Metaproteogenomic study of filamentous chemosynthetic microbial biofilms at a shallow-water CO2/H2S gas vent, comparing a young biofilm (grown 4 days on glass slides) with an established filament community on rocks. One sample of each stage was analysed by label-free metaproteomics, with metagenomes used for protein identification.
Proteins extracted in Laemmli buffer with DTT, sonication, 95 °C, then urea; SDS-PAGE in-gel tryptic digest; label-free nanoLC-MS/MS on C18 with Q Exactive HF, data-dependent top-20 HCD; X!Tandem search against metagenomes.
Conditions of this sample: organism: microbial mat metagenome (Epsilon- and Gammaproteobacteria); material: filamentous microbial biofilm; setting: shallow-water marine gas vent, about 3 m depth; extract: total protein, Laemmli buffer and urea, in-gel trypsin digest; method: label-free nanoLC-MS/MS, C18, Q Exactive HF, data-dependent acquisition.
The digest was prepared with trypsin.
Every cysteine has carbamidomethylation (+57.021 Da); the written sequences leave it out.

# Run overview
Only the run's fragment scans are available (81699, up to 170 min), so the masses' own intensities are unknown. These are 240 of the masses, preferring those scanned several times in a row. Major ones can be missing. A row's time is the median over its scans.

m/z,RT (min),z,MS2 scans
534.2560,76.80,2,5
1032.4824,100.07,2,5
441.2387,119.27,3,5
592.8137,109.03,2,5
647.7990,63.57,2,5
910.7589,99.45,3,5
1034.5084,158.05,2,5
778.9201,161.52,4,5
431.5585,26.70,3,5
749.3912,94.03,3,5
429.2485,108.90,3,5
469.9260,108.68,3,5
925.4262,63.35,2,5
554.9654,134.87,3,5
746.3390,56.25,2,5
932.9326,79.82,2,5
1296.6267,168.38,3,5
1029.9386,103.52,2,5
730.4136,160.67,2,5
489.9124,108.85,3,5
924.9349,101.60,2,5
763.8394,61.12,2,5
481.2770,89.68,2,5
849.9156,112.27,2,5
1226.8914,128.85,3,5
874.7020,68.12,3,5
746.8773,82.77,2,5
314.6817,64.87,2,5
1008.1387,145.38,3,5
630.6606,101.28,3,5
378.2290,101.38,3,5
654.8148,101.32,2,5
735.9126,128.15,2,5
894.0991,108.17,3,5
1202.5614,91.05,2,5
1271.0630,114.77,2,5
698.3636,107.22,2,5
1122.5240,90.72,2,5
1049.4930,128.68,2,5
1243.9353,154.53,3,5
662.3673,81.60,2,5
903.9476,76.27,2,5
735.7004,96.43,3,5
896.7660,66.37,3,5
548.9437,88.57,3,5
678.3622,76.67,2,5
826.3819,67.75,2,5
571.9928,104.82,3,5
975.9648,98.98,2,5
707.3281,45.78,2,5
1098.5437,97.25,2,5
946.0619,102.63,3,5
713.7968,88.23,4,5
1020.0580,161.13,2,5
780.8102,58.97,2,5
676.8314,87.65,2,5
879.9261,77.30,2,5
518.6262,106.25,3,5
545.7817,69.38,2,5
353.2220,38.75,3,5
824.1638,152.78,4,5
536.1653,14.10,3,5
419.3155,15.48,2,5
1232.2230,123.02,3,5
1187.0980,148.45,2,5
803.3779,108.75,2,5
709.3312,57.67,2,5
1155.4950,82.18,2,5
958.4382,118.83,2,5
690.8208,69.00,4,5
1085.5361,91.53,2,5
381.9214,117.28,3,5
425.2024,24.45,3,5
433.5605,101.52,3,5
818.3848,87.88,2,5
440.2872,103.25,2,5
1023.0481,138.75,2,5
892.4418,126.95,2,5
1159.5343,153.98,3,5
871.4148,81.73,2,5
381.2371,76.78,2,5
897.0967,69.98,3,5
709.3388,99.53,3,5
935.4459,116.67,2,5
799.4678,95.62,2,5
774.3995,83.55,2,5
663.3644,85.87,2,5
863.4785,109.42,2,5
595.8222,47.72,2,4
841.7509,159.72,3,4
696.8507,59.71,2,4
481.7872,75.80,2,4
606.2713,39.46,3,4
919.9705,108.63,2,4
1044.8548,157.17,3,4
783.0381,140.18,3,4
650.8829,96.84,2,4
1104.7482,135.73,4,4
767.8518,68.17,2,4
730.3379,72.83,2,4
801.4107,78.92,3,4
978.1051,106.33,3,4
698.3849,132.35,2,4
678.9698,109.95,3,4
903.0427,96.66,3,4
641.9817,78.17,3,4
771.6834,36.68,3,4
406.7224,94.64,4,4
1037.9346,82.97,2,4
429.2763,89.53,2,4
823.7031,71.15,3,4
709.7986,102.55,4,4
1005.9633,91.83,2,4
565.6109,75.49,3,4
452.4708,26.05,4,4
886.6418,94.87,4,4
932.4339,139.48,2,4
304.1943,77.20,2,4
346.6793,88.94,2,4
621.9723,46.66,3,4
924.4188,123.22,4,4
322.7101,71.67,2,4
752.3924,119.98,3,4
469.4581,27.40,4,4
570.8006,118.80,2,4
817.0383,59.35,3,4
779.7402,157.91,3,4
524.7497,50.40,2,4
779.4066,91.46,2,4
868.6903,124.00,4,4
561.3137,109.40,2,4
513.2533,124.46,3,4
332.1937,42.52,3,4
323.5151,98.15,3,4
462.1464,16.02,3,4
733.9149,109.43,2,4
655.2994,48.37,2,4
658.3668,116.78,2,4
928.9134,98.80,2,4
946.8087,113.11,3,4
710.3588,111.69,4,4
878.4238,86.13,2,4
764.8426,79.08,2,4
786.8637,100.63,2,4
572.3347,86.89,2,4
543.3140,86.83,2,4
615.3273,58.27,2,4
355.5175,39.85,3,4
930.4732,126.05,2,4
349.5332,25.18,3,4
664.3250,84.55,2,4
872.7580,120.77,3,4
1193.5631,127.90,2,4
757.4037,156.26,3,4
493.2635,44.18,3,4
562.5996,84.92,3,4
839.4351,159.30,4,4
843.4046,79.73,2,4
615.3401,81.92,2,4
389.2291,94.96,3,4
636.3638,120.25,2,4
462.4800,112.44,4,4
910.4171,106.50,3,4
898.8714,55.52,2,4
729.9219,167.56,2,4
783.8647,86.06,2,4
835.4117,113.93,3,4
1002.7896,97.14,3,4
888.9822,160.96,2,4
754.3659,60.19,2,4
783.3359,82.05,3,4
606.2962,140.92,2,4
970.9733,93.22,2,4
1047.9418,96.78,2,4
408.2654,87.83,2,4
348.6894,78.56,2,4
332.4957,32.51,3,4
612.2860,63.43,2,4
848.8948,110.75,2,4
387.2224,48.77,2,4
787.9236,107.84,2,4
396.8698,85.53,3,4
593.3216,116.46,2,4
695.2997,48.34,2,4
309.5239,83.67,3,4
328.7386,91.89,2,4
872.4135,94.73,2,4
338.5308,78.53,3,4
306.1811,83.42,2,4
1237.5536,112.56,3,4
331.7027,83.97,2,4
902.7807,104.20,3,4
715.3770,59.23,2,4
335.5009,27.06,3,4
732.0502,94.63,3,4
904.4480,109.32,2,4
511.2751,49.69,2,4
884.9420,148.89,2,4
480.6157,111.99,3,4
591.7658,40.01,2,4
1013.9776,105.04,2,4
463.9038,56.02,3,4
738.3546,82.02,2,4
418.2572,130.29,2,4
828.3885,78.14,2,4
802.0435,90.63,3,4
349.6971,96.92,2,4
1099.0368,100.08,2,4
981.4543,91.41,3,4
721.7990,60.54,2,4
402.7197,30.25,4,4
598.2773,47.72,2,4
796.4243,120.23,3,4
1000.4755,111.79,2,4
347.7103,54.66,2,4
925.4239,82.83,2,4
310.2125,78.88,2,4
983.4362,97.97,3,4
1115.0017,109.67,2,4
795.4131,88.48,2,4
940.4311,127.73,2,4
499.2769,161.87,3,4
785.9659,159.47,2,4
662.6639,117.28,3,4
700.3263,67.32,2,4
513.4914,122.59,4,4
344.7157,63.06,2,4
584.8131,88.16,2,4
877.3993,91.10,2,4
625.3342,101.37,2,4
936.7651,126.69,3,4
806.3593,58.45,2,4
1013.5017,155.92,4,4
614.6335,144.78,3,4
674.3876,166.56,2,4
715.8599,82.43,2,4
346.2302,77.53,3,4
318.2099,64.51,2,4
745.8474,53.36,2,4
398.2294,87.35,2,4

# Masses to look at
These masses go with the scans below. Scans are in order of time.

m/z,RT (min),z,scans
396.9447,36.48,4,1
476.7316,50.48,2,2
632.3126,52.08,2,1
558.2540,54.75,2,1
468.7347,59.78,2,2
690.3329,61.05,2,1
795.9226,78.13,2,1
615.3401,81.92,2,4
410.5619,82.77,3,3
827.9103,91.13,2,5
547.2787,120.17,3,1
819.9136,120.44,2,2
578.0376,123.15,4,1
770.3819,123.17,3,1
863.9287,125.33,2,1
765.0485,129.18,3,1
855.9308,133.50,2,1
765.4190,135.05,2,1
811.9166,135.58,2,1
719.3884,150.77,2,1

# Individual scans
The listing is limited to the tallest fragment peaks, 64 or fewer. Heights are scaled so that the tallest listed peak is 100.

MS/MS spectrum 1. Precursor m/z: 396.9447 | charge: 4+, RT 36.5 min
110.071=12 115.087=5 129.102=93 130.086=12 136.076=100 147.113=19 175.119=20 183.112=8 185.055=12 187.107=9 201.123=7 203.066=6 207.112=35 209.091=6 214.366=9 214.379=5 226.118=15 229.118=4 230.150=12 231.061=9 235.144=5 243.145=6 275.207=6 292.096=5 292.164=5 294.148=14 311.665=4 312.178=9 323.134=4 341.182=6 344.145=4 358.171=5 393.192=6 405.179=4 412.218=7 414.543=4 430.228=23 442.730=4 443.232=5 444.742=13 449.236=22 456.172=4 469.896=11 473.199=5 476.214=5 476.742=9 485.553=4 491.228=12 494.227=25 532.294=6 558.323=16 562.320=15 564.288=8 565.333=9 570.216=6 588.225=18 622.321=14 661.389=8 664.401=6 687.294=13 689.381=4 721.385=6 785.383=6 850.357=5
Matched peaks:
ion	m/z
y1+	147.113
y2+	294.148
y4+	494.227
y5+	622.321
y5++	311.665
y6+	785.383
y6++	393.192
y7++	442.730
y9++	564.288
y10+++	414.543
y12+++	491.228
b2+	229.118
b3+	344.145
y1-H2O+	129.102
y1-NH3+	130.086
y2-CH4SO+	230.150
y3-H2O+	405.179
y4-CH4SO+	430.228
y4-H2O+	476.214
y5-CH4SO+	558.323
y6-CH4SO+	721.385
y9-CH4SO++	532.294
a2+	201.123
internal-DNK	358.171
internal-DDNK	473.199
imm(Y)	136.076
y7++ isotope	443.232
Suggested sequence: IDDNKDVYKAEM(ox)K, probability 99%

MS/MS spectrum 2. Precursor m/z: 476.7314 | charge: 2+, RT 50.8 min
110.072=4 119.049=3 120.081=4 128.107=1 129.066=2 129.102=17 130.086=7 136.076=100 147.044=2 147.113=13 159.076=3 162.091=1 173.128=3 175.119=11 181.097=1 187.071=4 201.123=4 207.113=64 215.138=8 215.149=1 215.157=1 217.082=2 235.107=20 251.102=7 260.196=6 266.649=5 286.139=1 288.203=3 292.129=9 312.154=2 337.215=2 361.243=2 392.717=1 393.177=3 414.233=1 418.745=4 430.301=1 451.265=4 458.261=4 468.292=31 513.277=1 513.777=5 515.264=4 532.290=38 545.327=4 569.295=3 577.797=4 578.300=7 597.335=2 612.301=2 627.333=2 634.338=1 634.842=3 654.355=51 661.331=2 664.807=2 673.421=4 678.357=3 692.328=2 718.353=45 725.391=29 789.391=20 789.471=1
Matched peaks:
ion	m/z
y1+	175.119
y2+	288.203
y4+	532.290
y4++	266.649
y5+	661.331
y6+	718.353
y7+	789.391
b2+	235.107
b3+	292.129
y4-CH4SO+	468.292
y4-NH3+	515.264
y5-CH4SO+	597.335
y6-CH4SO+	654.355
y7-CH4SO+	725.391
a2+	207.113
internal-AG	129.066
internal-GE-CO	159.076
internal-GE	187.071
imm(Y)	136.076
Suggested sequence: YAGEPM(ox)LR, probability 99%

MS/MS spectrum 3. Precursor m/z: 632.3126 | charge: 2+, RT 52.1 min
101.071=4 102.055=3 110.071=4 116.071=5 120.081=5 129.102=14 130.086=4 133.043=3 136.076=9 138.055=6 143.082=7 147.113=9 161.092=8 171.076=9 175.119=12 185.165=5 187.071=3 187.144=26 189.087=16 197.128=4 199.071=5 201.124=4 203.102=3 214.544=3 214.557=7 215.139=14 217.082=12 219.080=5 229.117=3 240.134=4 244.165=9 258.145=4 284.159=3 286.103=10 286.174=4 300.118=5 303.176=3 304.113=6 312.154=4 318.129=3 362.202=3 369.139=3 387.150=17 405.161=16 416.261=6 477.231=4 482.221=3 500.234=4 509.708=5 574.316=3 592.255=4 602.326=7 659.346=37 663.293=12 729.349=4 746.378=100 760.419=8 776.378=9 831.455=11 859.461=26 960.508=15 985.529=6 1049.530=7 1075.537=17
Matched peaks:
ion	m/z
y1+	175.119
y2+	303.176
y3+	416.261
y5+	602.326
y6+	659.346
y7+	746.378
y8+	859.461
y9+	960.508
y10+	1075.537
b2+	189.087
b3+	304.113
b4+	405.161
y7-NH3+	729.349
b2-H2O+	171.076
b3-H2O+	286.103
b4-H2O+	387.150
b5-H2O+	500.234
a2+	161.092
internal-GE	187.071
internal-TL-CO	187.144
internal-TL-H2O	197.128
internal-TD-H2O	199.071
internal-LS	201.124
internal-TL	215.139
internal-TD	217.082
internal-LSG-H2O	240.134
internal-LSG	258.145
internal-TDT-H2O	300.118
internal-TDT	318.129
imm(Q)	101.071
imm(E)	102.055
Suggested sequence: STDTLSGGELQR, probability 99%

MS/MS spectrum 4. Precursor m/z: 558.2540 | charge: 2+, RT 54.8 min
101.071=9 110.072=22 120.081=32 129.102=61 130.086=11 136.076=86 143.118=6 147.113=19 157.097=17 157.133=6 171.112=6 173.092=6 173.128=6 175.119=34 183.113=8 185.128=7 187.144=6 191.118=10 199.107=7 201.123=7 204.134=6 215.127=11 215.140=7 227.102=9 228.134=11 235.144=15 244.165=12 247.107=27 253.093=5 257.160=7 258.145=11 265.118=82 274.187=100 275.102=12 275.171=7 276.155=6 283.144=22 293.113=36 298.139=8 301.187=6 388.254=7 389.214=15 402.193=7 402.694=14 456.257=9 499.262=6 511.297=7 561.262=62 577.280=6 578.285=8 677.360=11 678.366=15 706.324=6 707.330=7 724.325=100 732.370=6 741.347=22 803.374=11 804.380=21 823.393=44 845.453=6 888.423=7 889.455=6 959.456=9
Matched peaks:
ion	m/z
y1+	175.119
y2+	274.187
y3+	389.214
y5+	561.262
y6+	724.325
y7+	823.393
b2+	293.113
y2-NH3+	257.160
b2-H2O+	275.102
a2+	265.118
imm(Y)	136.076
Suggested sequence: EYVYGDDVR, probability 99%

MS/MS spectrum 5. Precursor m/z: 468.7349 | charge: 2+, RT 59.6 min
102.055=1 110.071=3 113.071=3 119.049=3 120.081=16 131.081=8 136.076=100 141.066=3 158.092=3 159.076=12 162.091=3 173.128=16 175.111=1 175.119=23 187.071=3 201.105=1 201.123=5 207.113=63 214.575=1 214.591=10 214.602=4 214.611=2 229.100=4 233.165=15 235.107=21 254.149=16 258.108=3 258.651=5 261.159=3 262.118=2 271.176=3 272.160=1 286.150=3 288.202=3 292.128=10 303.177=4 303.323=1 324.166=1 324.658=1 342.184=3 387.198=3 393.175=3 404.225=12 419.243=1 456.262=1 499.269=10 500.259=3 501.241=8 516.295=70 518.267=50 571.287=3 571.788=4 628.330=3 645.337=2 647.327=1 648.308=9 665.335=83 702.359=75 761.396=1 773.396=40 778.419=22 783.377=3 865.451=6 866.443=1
Relative to scan 2, this peptide measures about 15.99 Da lighter. Recurring here: scan 2's b2+, b3+, y1+ and y2+. Shifted by that mass, divided by the ion's charge: scan 2's y4+ to 516.295, y4++ to 258.651, y5+ to 645.337, y6+ to 702.359, y7+ to 773.396.
Matched peaks:
ion	m/z
y1+	175.119
y2+	288.202
y3+	419.243
y4+	516.295
y4++	258.651
y5+	645.337
y6+	702.359
y7+	773.396
y7++	387.198
b2+	235.107
b3+	292.128
y1-NH3+	158.092
y2-NH3+	271.176
y4-NH3+	499.269
a2+	207.113
internal-GE-CO	159.076
internal-GE	187.071
internal-PM-CO	201.105
internal-PM	229.100
internal-AGE	258.108
internal-PML	342.184
imm(E)	102.055
imm(Y)	136.076
Suggested sequence: YAGEPMLR, probability 99%

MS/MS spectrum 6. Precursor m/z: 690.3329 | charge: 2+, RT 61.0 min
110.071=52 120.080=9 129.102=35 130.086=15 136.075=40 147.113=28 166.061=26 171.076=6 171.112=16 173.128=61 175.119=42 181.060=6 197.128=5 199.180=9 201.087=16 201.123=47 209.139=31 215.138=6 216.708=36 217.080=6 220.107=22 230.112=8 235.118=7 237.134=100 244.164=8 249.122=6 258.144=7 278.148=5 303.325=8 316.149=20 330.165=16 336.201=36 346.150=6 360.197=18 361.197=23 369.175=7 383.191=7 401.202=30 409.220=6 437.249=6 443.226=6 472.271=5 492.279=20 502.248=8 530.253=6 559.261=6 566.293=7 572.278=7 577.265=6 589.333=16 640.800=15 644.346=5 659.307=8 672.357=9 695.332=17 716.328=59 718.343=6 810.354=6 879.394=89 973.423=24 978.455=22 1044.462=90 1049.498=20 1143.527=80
Matched peaks:
ion	m/z
y1+	175.119
y3+	437.249
y4+	566.293
y5+	695.332
y6+	810.354
y7+	973.423
y8+	1044.462
y9+	1143.527
y10++	640.800
b2+	237.134
b3+	336.201
a2+	209.139
internal-VA	171.112
imm(H)	110.071
imm(Y)	136.075
Suggested sequence: VHVAYDEEVYR, probability 99%

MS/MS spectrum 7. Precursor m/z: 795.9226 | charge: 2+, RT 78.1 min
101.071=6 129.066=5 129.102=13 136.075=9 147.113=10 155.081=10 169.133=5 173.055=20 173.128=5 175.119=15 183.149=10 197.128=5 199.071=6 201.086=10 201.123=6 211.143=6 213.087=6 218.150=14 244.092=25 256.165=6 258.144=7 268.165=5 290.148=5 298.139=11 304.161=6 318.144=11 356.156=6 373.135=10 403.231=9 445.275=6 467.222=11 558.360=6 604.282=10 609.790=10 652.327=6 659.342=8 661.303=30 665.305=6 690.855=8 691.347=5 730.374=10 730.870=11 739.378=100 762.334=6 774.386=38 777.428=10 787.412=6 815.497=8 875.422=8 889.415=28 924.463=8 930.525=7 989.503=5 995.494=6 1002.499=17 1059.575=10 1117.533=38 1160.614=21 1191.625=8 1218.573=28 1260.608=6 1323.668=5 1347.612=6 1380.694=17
Matched peaks:
ion	m/z
y1+	147.113
y2+	218.150
y4+	445.275
y5+	558.360
y7+	815.497
y8+	930.525
y9+	1059.575
y10+	1160.614
y11+	1323.668
y12+	1380.694
y12++	690.855
y13++	739.378
b2+	211.143
b3+	268.165
b11+	1260.608
y1-H2O+	129.102
y2-NH3+	201.123
y13-H2O++	730.374
y13-NH3++	730.870
a2+	183.149
prec-NH3++	787.412
internal-PGY	318.144
imm(Y)	136.075
Suggested sequence: IPGYTEDEKLNIAK, probability 99%
Probably mixed in: DGAETDLDLGHYER/2 at m/z 795.86, with b2+ 173.055, y1+ 175.119, b3+ 244.092, y2+ 304.161, b4+ 373.135, y3+ 467.222, y4+ 604.282, y5+ 661.303, y6+ 774.386, y7+ 889.415, y8+ 1002.499, y10+ 1218.573, y11+ 1347.612

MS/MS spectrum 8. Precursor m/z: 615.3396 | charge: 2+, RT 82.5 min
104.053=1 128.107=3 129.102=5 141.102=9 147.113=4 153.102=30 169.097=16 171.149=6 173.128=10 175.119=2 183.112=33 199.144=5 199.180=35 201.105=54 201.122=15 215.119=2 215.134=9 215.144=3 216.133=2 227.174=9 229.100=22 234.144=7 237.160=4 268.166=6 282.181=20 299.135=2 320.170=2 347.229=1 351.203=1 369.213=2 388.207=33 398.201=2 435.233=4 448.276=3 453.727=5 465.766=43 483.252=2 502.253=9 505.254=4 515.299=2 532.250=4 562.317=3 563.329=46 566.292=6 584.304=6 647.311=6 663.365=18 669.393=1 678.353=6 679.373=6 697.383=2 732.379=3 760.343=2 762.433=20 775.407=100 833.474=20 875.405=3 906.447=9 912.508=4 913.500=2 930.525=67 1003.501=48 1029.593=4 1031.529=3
Matched peaks:
ion	m/z
y1+	147.113
y4+	563.329
y5+	678.353
y6+	775.407
y6++	388.207
y7+	906.447
y7++	453.727
y8+	1003.501
y8++	502.253
b2+	227.174
y1-H2O+	129.102
a2+	199.180
internal-PDYR	532.250
internal-PMPDYR	760.343
imm(M)	104.053
Suggested sequence: IIPMPDYRPK, probability 99%

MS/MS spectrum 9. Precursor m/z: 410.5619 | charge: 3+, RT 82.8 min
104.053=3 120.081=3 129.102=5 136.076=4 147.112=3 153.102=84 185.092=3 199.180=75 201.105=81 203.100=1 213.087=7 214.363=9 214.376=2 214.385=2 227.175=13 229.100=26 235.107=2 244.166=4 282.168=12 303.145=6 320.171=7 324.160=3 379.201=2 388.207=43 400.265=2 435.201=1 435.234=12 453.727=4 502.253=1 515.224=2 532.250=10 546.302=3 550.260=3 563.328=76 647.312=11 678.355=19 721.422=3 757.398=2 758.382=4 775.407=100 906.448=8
The same neutral mass as scan 8, in a different charge state and at about the same time. Shared peaks include that scan's y1+, y4+, y5+, y6+, y6++, y7+, y7++ and y8++.
Matched peaks:
ion	m/z
y1+	147.112
y2+	244.166
y3+	400.265
y4+	563.328
y4++	282.168
y5+	678.355
y6+	775.407
y6++	388.207
y7+	906.448
y7++	453.727
y8++	502.253
b2+	227.175
y1-H2O+	129.102
y4-NH3+	546.302
y6-H2O+	757.398
y6-NH3+	758.382
y6-H2O++	379.201
a2+	199.180
internal-PD-CO	185.092
internal-PM-CO	201.105
internal-PD	213.087
internal-PM	229.100
internal-YR	320.171
internal-PDYR	532.250
imm(M)	104.053
imm(Y)	136.076
Suggested sequence: IIPMPDYRPK, probability 99%

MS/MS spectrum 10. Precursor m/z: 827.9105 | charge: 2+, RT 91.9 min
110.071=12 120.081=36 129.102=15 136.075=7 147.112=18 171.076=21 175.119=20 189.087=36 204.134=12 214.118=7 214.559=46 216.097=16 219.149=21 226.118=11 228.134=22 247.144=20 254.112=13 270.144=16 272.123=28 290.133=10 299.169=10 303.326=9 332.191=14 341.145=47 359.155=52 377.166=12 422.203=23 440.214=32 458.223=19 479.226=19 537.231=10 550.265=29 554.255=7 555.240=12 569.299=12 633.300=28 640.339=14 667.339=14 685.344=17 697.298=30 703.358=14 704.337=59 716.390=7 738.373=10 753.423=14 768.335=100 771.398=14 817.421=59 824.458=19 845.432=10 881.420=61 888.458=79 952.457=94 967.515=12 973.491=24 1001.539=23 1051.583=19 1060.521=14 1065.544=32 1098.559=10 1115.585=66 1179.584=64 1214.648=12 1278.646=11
Matched peaks:
ion	m/z
y1+	147.112
y2+	204.134
y3+	332.191
y4+	479.226
y5+	550.265
y6+	697.298
y7+	768.335
y8+	881.420
y9+	952.457
y10+	1065.544
y11+	1179.584
y12+	1278.646
b2+	189.087
b3+	290.133
b4+	377.166
b7+	703.358
y1-H2O+	129.102
y6-CH4SO+	633.300
y7-CH4SO+	704.337
y8-CH4SO+	817.421
y9-CH4SO+	888.458
y10-CH4SO+	1001.539
y11-CH4SO+	1115.585
y12-CH4SO+	1214.648
b2-H2O+	171.076
b3-H2O+	272.123
b4-H2O+	359.155
b5-H2O+	458.223
b7-H2O+	685.344
internal-VN	214.118
internal-NL	228.134
internal-NLA	299.169
Suggested sequence: STTSVNLAIAM(ox)AM(ox)QGK, probability 99%

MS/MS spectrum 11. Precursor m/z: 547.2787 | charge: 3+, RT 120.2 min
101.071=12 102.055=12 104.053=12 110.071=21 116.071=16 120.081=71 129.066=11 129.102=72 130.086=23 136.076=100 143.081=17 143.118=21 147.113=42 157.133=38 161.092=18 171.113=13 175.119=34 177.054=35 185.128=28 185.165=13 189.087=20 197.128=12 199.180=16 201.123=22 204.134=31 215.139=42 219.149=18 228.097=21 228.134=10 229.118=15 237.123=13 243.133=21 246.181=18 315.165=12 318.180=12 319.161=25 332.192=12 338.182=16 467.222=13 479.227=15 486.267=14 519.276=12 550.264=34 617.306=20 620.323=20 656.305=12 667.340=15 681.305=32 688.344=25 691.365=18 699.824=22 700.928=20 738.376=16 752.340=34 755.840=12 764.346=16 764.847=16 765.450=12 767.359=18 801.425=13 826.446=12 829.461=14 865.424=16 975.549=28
Matched peaks:
ion	m/z
y1+	147.113
y2+	204.134
y3+	332.192
y4+	479.227
y5+	550.264
y6+	681.305
y7+	752.340
y8+	865.424
b2+	189.087
y1-H2O+	129.102
y1-NH3+	130.086
y3-NH3+	315.165
y5-CH4SO+	486.267
y6-CH4SO+	617.306
y7-CH4SO+	688.344
y8-CH4SO+	801.425
a2+	161.092
imm(Q)	101.071
imm(M)	104.053
Suggested sequence: STTSVNLAIAMAM(ox)QGK via the M+1 peak, probability 99%

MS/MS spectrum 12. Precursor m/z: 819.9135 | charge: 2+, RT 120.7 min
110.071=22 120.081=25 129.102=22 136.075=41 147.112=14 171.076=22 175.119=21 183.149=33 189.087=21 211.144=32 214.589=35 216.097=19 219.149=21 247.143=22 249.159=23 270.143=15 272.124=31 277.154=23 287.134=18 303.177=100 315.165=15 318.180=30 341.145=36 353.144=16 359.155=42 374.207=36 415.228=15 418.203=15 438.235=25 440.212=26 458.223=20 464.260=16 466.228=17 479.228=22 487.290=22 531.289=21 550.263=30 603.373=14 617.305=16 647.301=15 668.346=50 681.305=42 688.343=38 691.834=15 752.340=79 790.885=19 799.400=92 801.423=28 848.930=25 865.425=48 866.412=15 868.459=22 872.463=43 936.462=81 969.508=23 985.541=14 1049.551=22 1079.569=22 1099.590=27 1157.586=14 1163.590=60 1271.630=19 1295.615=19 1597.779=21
Against scan 10, this peptide measures about 15.99 Da lighter. Recurring here: scan 10's b2+, y1+, y4+ and y5+. Moved by the same mass: scan 10's y6+ to 681.305, y7+ to 752.340, y8+ to 865.425, y9+ to 936.462, y10+ to 1049.551.
Matched peaks:
ion	m/z
y1+	147.112
y4+	479.228
y5+	550.263
y6+	681.305
y7+	752.340
y8+	865.425
y9+	936.462
y10+	1049.551
y11+	1163.590
b2+	189.087
y1-H2O+	129.102
y3-NH3+	315.165
y4-CH4SO+	415.228
y6-CH4SO+	617.305
y7-CH4SO+	688.343
y8-CH4SO+	801.423
y9-CH4SO+	872.463
y10-CH4SO+	985.541
y11-CH4SO+	1099.590
b2-H2O+	171.076
b3-H2O+	272.124
b4-H2O+	359.155
b5-H2O+	458.223
Suggested sequence: STTSVNLAIAMAM(ox)QGK, probability 99%

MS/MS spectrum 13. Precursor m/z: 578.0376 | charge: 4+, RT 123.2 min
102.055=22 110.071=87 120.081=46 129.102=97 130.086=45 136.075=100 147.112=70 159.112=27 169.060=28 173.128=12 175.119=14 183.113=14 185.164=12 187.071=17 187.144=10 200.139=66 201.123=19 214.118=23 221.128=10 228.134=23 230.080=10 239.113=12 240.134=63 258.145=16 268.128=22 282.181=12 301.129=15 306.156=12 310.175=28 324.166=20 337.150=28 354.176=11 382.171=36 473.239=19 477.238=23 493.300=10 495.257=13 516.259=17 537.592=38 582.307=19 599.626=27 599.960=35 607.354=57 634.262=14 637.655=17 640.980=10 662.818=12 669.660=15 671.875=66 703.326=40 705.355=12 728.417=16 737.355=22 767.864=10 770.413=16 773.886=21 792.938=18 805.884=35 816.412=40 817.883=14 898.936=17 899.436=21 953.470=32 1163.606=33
Matched peaks:
ion	m/z
y1+	147.112
y2+	310.175
y3+	473.239
y5+	703.326
y6+	816.412
y7+	953.470
y7++	477.238
y9+	1163.606
y9++	582.307
y11++	737.355
y12++	805.884
y12+++	537.592
y14++	898.936
y14+++	599.626
b2+	187.071
y1-H2O+	129.102
y1-NH3+	130.086
y11-CH4SO++	705.355
y12-CH4SO++	773.886
b2-H2O+	169.060
b3-H2O+	268.128
b4-H2O+	382.171
b5-H2O+	495.257
a1+	102.055
a3+	258.145
internal-IS-CO	173.128
internal-IS-H2O	183.113
internal-NI-CO	200.139
internal-IS	201.123
internal-VN	214.118
internal-NI	228.134
internal-HY	301.129
internal-SVH-H2O	306.156
internal-SVH	324.166
imm(H)	110.071
imm(Y)	136.075
y14+++ isotope	599.960
y14++ isotope	899.436
Suggested sequence: EGVNISVHYM(ox)PLHLTEYYK, probability 99%

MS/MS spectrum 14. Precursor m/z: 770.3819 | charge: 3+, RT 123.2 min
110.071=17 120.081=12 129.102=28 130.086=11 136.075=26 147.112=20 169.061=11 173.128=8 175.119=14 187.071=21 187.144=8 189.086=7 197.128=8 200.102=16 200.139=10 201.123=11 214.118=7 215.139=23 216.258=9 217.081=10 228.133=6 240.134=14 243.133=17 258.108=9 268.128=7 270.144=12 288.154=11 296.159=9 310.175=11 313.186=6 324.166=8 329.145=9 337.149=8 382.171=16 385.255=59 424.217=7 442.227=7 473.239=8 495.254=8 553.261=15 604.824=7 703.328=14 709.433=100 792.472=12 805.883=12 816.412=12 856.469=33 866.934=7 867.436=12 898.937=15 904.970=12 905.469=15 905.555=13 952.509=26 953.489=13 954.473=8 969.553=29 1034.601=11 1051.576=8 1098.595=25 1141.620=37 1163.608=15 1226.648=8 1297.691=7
The same neutral mass as scan 13, in a different charge state and at about the same time. Shared peaks include scan 13's y1+, y2+, y3+, y5+, y6+, y9+, y12++ and y14++.
Matched peaks:
ion	m/z
y1+	147.112
y2+	310.175
y3+	473.239
y5+	703.328
y6+	816.412
y9+	1163.608
y12++	805.883
y14++	898.937
b2+	187.071
y1-H2O+	129.102
y1-NH3+	130.086
y14-CH4SO++	866.934
b2-H2O+	169.061
b3-H2O+	268.128
b4-H2O+	382.171
b5-H2O+	495.254
internal-SVH	324.166
imm(H)	110.071
imm(Y)	136.075
y14-CH4SO++ isotope	867.436
Suggested sequence: EGVNISVHYM(ox)PLHLTEYYK, probability 99%

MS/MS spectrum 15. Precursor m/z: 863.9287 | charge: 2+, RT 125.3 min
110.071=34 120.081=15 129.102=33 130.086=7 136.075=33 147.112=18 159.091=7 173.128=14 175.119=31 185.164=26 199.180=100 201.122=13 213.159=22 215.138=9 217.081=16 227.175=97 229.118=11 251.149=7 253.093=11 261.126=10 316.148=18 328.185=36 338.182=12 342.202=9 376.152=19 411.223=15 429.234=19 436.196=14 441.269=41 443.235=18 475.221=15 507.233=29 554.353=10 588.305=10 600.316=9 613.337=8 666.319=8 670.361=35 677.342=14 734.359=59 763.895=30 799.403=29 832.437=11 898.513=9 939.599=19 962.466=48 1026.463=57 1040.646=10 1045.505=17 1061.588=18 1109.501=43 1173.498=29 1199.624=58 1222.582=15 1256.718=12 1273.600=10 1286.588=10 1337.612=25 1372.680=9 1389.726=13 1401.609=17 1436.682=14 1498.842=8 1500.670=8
Matched peaks:
ion	m/z
y1+	175.119
y3+	436.196
y4+	507.233
y6+	677.342
y7+	734.359
y9+	1026.463
y10+	1173.498
y11+	1286.588
y12+	1401.609
y13+	1500.670
b2+	227.175
b4+	441.269
b5+	554.353
y4-CH4SO+	443.235
y6-CH4SO+	613.337
y7-CH4SO+	670.361
y8-CH4SO+	799.403
y9-CH4SO+	962.466
y10-CH4SO+	1109.501
y11-CH4SO+	1222.582
y12-CH4SO+	1337.612
y13-CH4SO+	1436.682
a2+	199.180
internal-IVD	328.185
internal-DLM(ox)	376.152
internal-VDLM(ox)	475.221
imm(Y)	136.075
Suggested sequence: LIVDLM(ox)YEGGIANM(ox)R, probability 99%

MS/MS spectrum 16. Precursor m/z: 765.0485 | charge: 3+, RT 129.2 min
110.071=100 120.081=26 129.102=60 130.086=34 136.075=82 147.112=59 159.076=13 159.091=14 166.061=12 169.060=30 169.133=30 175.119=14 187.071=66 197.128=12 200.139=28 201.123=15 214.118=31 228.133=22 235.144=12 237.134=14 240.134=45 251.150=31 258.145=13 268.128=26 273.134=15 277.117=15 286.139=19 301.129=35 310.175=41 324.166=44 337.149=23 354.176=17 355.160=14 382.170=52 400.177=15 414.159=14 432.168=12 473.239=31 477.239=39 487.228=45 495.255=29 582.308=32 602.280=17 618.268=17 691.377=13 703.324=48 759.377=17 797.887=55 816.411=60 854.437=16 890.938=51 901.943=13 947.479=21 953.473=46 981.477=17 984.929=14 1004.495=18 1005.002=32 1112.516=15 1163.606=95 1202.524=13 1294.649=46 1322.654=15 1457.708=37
Compared with scan 13, the neutral mass is about 16.00 Da lighter. The peaks in common include that scan's y2+, y3+, y5+, y6+, y7+, y7++, y9+ and y9++. Shifted by that mass, divided by the ion's charge: scan 13's y12++ to 797.887, y14++ to 890.938.
Matched peaks:
ion	m/z
y1+	147.112
y2+	310.175
y3+	473.239
y4+	602.280
y5+	703.324
y6+	816.411
y7+	953.473
y7++	477.239
y9+	1163.606
y9++	582.308
y10+	1294.649
y11+	1457.708
y12++	797.887
y14++	890.938
y15++	947.479
y16++	1004.495
b2+	187.071
b3+	286.139
b4+	400.177
y1-H2O+	129.102
y1-NH3+	130.086
b2-H2O+	169.060
b3-H2O+	268.128
b4-H2O+	382.170
b5-H2O+	495.255
b9-H2O+	981.477
b10-H2O+	1112.516
b12-H2O+	1322.654
b16-H2O++	901.943
a2+	159.076
a3+	258.145
prec-NH3+++	759.377
internal-NI-CO	200.139
internal-IS	201.123
internal-VN	214.118
internal-NI	228.133
internal-VH	237.134
internal-LH	251.150
internal-HY-CO	273.134
internal-HY	301.129
internal-SVH	324.166
internal-HYM	432.168
internal-SVHY	487.228
internal-PLHLTE	691.377
imm(H)	110.071
imm(Y)	136.075
y16++ isotope	1005.002
Suggested sequence: EGVNISVHYMPLHLTEYYK, probability 99%

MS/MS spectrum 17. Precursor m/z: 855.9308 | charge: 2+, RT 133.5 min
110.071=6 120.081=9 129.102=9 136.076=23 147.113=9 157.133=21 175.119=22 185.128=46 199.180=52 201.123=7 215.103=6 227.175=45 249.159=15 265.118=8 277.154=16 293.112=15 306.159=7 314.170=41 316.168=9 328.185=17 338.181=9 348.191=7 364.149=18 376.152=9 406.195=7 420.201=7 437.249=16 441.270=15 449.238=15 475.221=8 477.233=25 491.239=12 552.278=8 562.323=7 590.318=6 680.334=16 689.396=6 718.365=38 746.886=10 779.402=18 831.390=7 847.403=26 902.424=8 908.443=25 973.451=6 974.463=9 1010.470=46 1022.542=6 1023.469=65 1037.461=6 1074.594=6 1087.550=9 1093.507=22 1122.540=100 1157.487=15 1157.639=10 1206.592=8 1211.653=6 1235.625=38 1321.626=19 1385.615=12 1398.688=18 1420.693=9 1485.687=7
Against scan 15, this peptide measures about 16.00 Da lighter. Recurring here: scan 15's b2+, b4+ and y1+. Moved by the same mass: scan 15's y3+ to 420.201, y4+ to 491.239, y7+ to 718.365, y9+ to 1010.470, y12+ to 1385.615.
Matched peaks:
ion	m/z
y1+	175.119
y2+	306.159
y3+	420.201
y4+	491.239
y7+	718.365
y8+	847.403
y9+	1010.470
y12+	1385.615
b2+	227.175
b4+	441.270
y10-CH4SO+	1093.507
y11-CH4SO+	1206.592
y13-CH4SO+	1420.693
a2+	199.180
internal-IVD	328.185
internal-DLM(ox)	376.152
internal-VDLM(ox)	475.221
imm(Y)	136.076
Suggested sequence: LIVDLM(ox)YEGGIANMR, probability 99%

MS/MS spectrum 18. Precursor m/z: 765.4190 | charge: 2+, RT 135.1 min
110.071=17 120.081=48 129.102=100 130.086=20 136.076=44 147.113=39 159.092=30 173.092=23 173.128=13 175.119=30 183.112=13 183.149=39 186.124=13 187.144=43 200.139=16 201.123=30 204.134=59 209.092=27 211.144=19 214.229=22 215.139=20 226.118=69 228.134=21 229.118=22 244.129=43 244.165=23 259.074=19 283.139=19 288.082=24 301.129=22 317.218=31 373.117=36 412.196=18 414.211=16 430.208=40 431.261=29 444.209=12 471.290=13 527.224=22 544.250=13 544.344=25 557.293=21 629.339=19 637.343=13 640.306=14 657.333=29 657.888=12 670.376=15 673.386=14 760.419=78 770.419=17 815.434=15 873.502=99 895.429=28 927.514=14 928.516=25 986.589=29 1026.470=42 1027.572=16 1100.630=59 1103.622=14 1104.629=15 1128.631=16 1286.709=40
Matched peaks: no assignments
Suggested sequence: unassigned

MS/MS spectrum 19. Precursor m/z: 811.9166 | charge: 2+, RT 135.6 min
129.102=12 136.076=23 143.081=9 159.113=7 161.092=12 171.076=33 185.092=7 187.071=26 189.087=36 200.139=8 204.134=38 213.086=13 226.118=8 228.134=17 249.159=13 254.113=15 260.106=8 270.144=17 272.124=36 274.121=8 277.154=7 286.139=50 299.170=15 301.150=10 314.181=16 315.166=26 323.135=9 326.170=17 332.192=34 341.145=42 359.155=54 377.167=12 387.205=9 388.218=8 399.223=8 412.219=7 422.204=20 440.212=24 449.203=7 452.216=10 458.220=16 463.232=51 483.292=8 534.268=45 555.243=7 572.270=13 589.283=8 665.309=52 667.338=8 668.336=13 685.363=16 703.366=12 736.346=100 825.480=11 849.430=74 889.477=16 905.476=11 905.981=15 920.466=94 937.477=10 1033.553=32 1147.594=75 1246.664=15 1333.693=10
Relative to scan 12, this peptide measures about 15.99 Da lighter. Shared peaks include scan 12's b2+. Moved by the same mass: scan 12's y4+ to 463.232, y5+ to 534.268, y6+ to 665.309, y7+ to 736.346, y8+ to 849.430.
Matched peaks:
ion	m/z
y2+	204.134
y3+	332.192
y4+	463.232
y5+	534.268
y6+	665.309
y7+	736.346
y8+	849.430
y9+	920.466
y10+	1033.553
y11+	1147.594
y12+	1246.664
y13+	1333.693
b2+	189.087
b4+	377.167
b7+	703.366
y1-H2O+	129.102
y3-H2O+	314.181
y3-NH3+	315.166
b2-H2O+	171.076
b3-H2O+	272.124
b4-H2O+	359.155
b5-H2O+	458.220
b6-H2O+	572.270
a2+	161.092
internal-NL-CO	200.139
internal-NL	228.134
internal-MQ	260.106
internal-AMA	274.121
internal-NLA	299.170
internal-SVN	301.150
internal-AIAM	387.205
Suggested sequence: STTSVNLAIAMAMQGK, probability 99%

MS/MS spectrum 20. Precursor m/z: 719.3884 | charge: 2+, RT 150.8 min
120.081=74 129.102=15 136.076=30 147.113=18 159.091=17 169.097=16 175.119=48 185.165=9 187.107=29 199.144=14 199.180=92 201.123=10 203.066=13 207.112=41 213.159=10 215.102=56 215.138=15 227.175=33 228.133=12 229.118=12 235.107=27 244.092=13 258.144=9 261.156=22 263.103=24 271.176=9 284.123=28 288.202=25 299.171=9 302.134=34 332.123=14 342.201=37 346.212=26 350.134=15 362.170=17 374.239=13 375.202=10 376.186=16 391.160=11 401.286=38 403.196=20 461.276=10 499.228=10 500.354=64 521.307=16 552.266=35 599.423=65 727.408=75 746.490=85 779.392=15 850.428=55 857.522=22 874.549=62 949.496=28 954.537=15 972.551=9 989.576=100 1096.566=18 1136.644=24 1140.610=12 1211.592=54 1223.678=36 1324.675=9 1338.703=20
Matched peaks:
ion	m/z
y1+	175.119
y2+	288.202
y3+	401.286
y4+	500.354
y5+	599.423
y6+	746.490
y7+	874.549
y8+	989.576
y9+	1136.644
y10+	1223.678
y11+	1338.703
b2+	215.102
b3+	302.134
y2-NH3+	271.176
y7-NH3+	857.522
y8-NH3+	972.551
b3-H2O+	284.123
a2+	187.107
internal-VL-CO	185.165
internal-VV	199.144
internal-LL-CO	199.180
internal-DS	203.066
internal-SF-CO	207.112
internal-VL	213.159
internal-LL	227.175
internal-SF	235.107
internal-DQ	244.092
internal-FD	263.103
internal-DSF-H2O	332.123
internal-FVV	346.212
internal-DSF	350.134
internal-QFV	375.202
internal-FDQ	391.160
imm(F)	120.081
Suggested sequence: VDSFDQFVVLLR, probability 99%

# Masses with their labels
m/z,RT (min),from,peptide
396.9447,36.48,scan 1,IDDNKDVYKAEM(ox)K
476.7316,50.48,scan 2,YAGEPM(ox)LR
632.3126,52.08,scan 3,STDTLSGGELQR
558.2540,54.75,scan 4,EYVYGDDVR
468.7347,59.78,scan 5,YAGEPMLR
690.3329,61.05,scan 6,VHVAYDEEVYR
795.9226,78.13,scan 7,IPGYTEDEKLNIAK
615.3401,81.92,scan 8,IIPMPDYRPK
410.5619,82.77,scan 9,IIPMPDYRPK
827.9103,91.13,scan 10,STTSVNLAIAM(ox)AM(ox)QGK
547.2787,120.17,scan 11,STTSVNLAIAMAM(ox)QGK via the M+1 peak
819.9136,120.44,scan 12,STTSVNLAIAMAM(ox)QGK
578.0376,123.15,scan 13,EGVNISVHYM(ox)PLHLTEYYK
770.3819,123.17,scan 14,EGVNISVHYM(ox)PLHLTEYYK
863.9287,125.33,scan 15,LIVDLM(ox)YEGGIANM(ox)R
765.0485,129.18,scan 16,EGVNISVHYMPLHLTEYYK
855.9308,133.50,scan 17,LIVDLM(ox)YEGGIANMR
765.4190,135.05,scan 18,no label
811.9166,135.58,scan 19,STTSVNLAIAMAMQGK
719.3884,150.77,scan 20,VDSFDQFVVLLR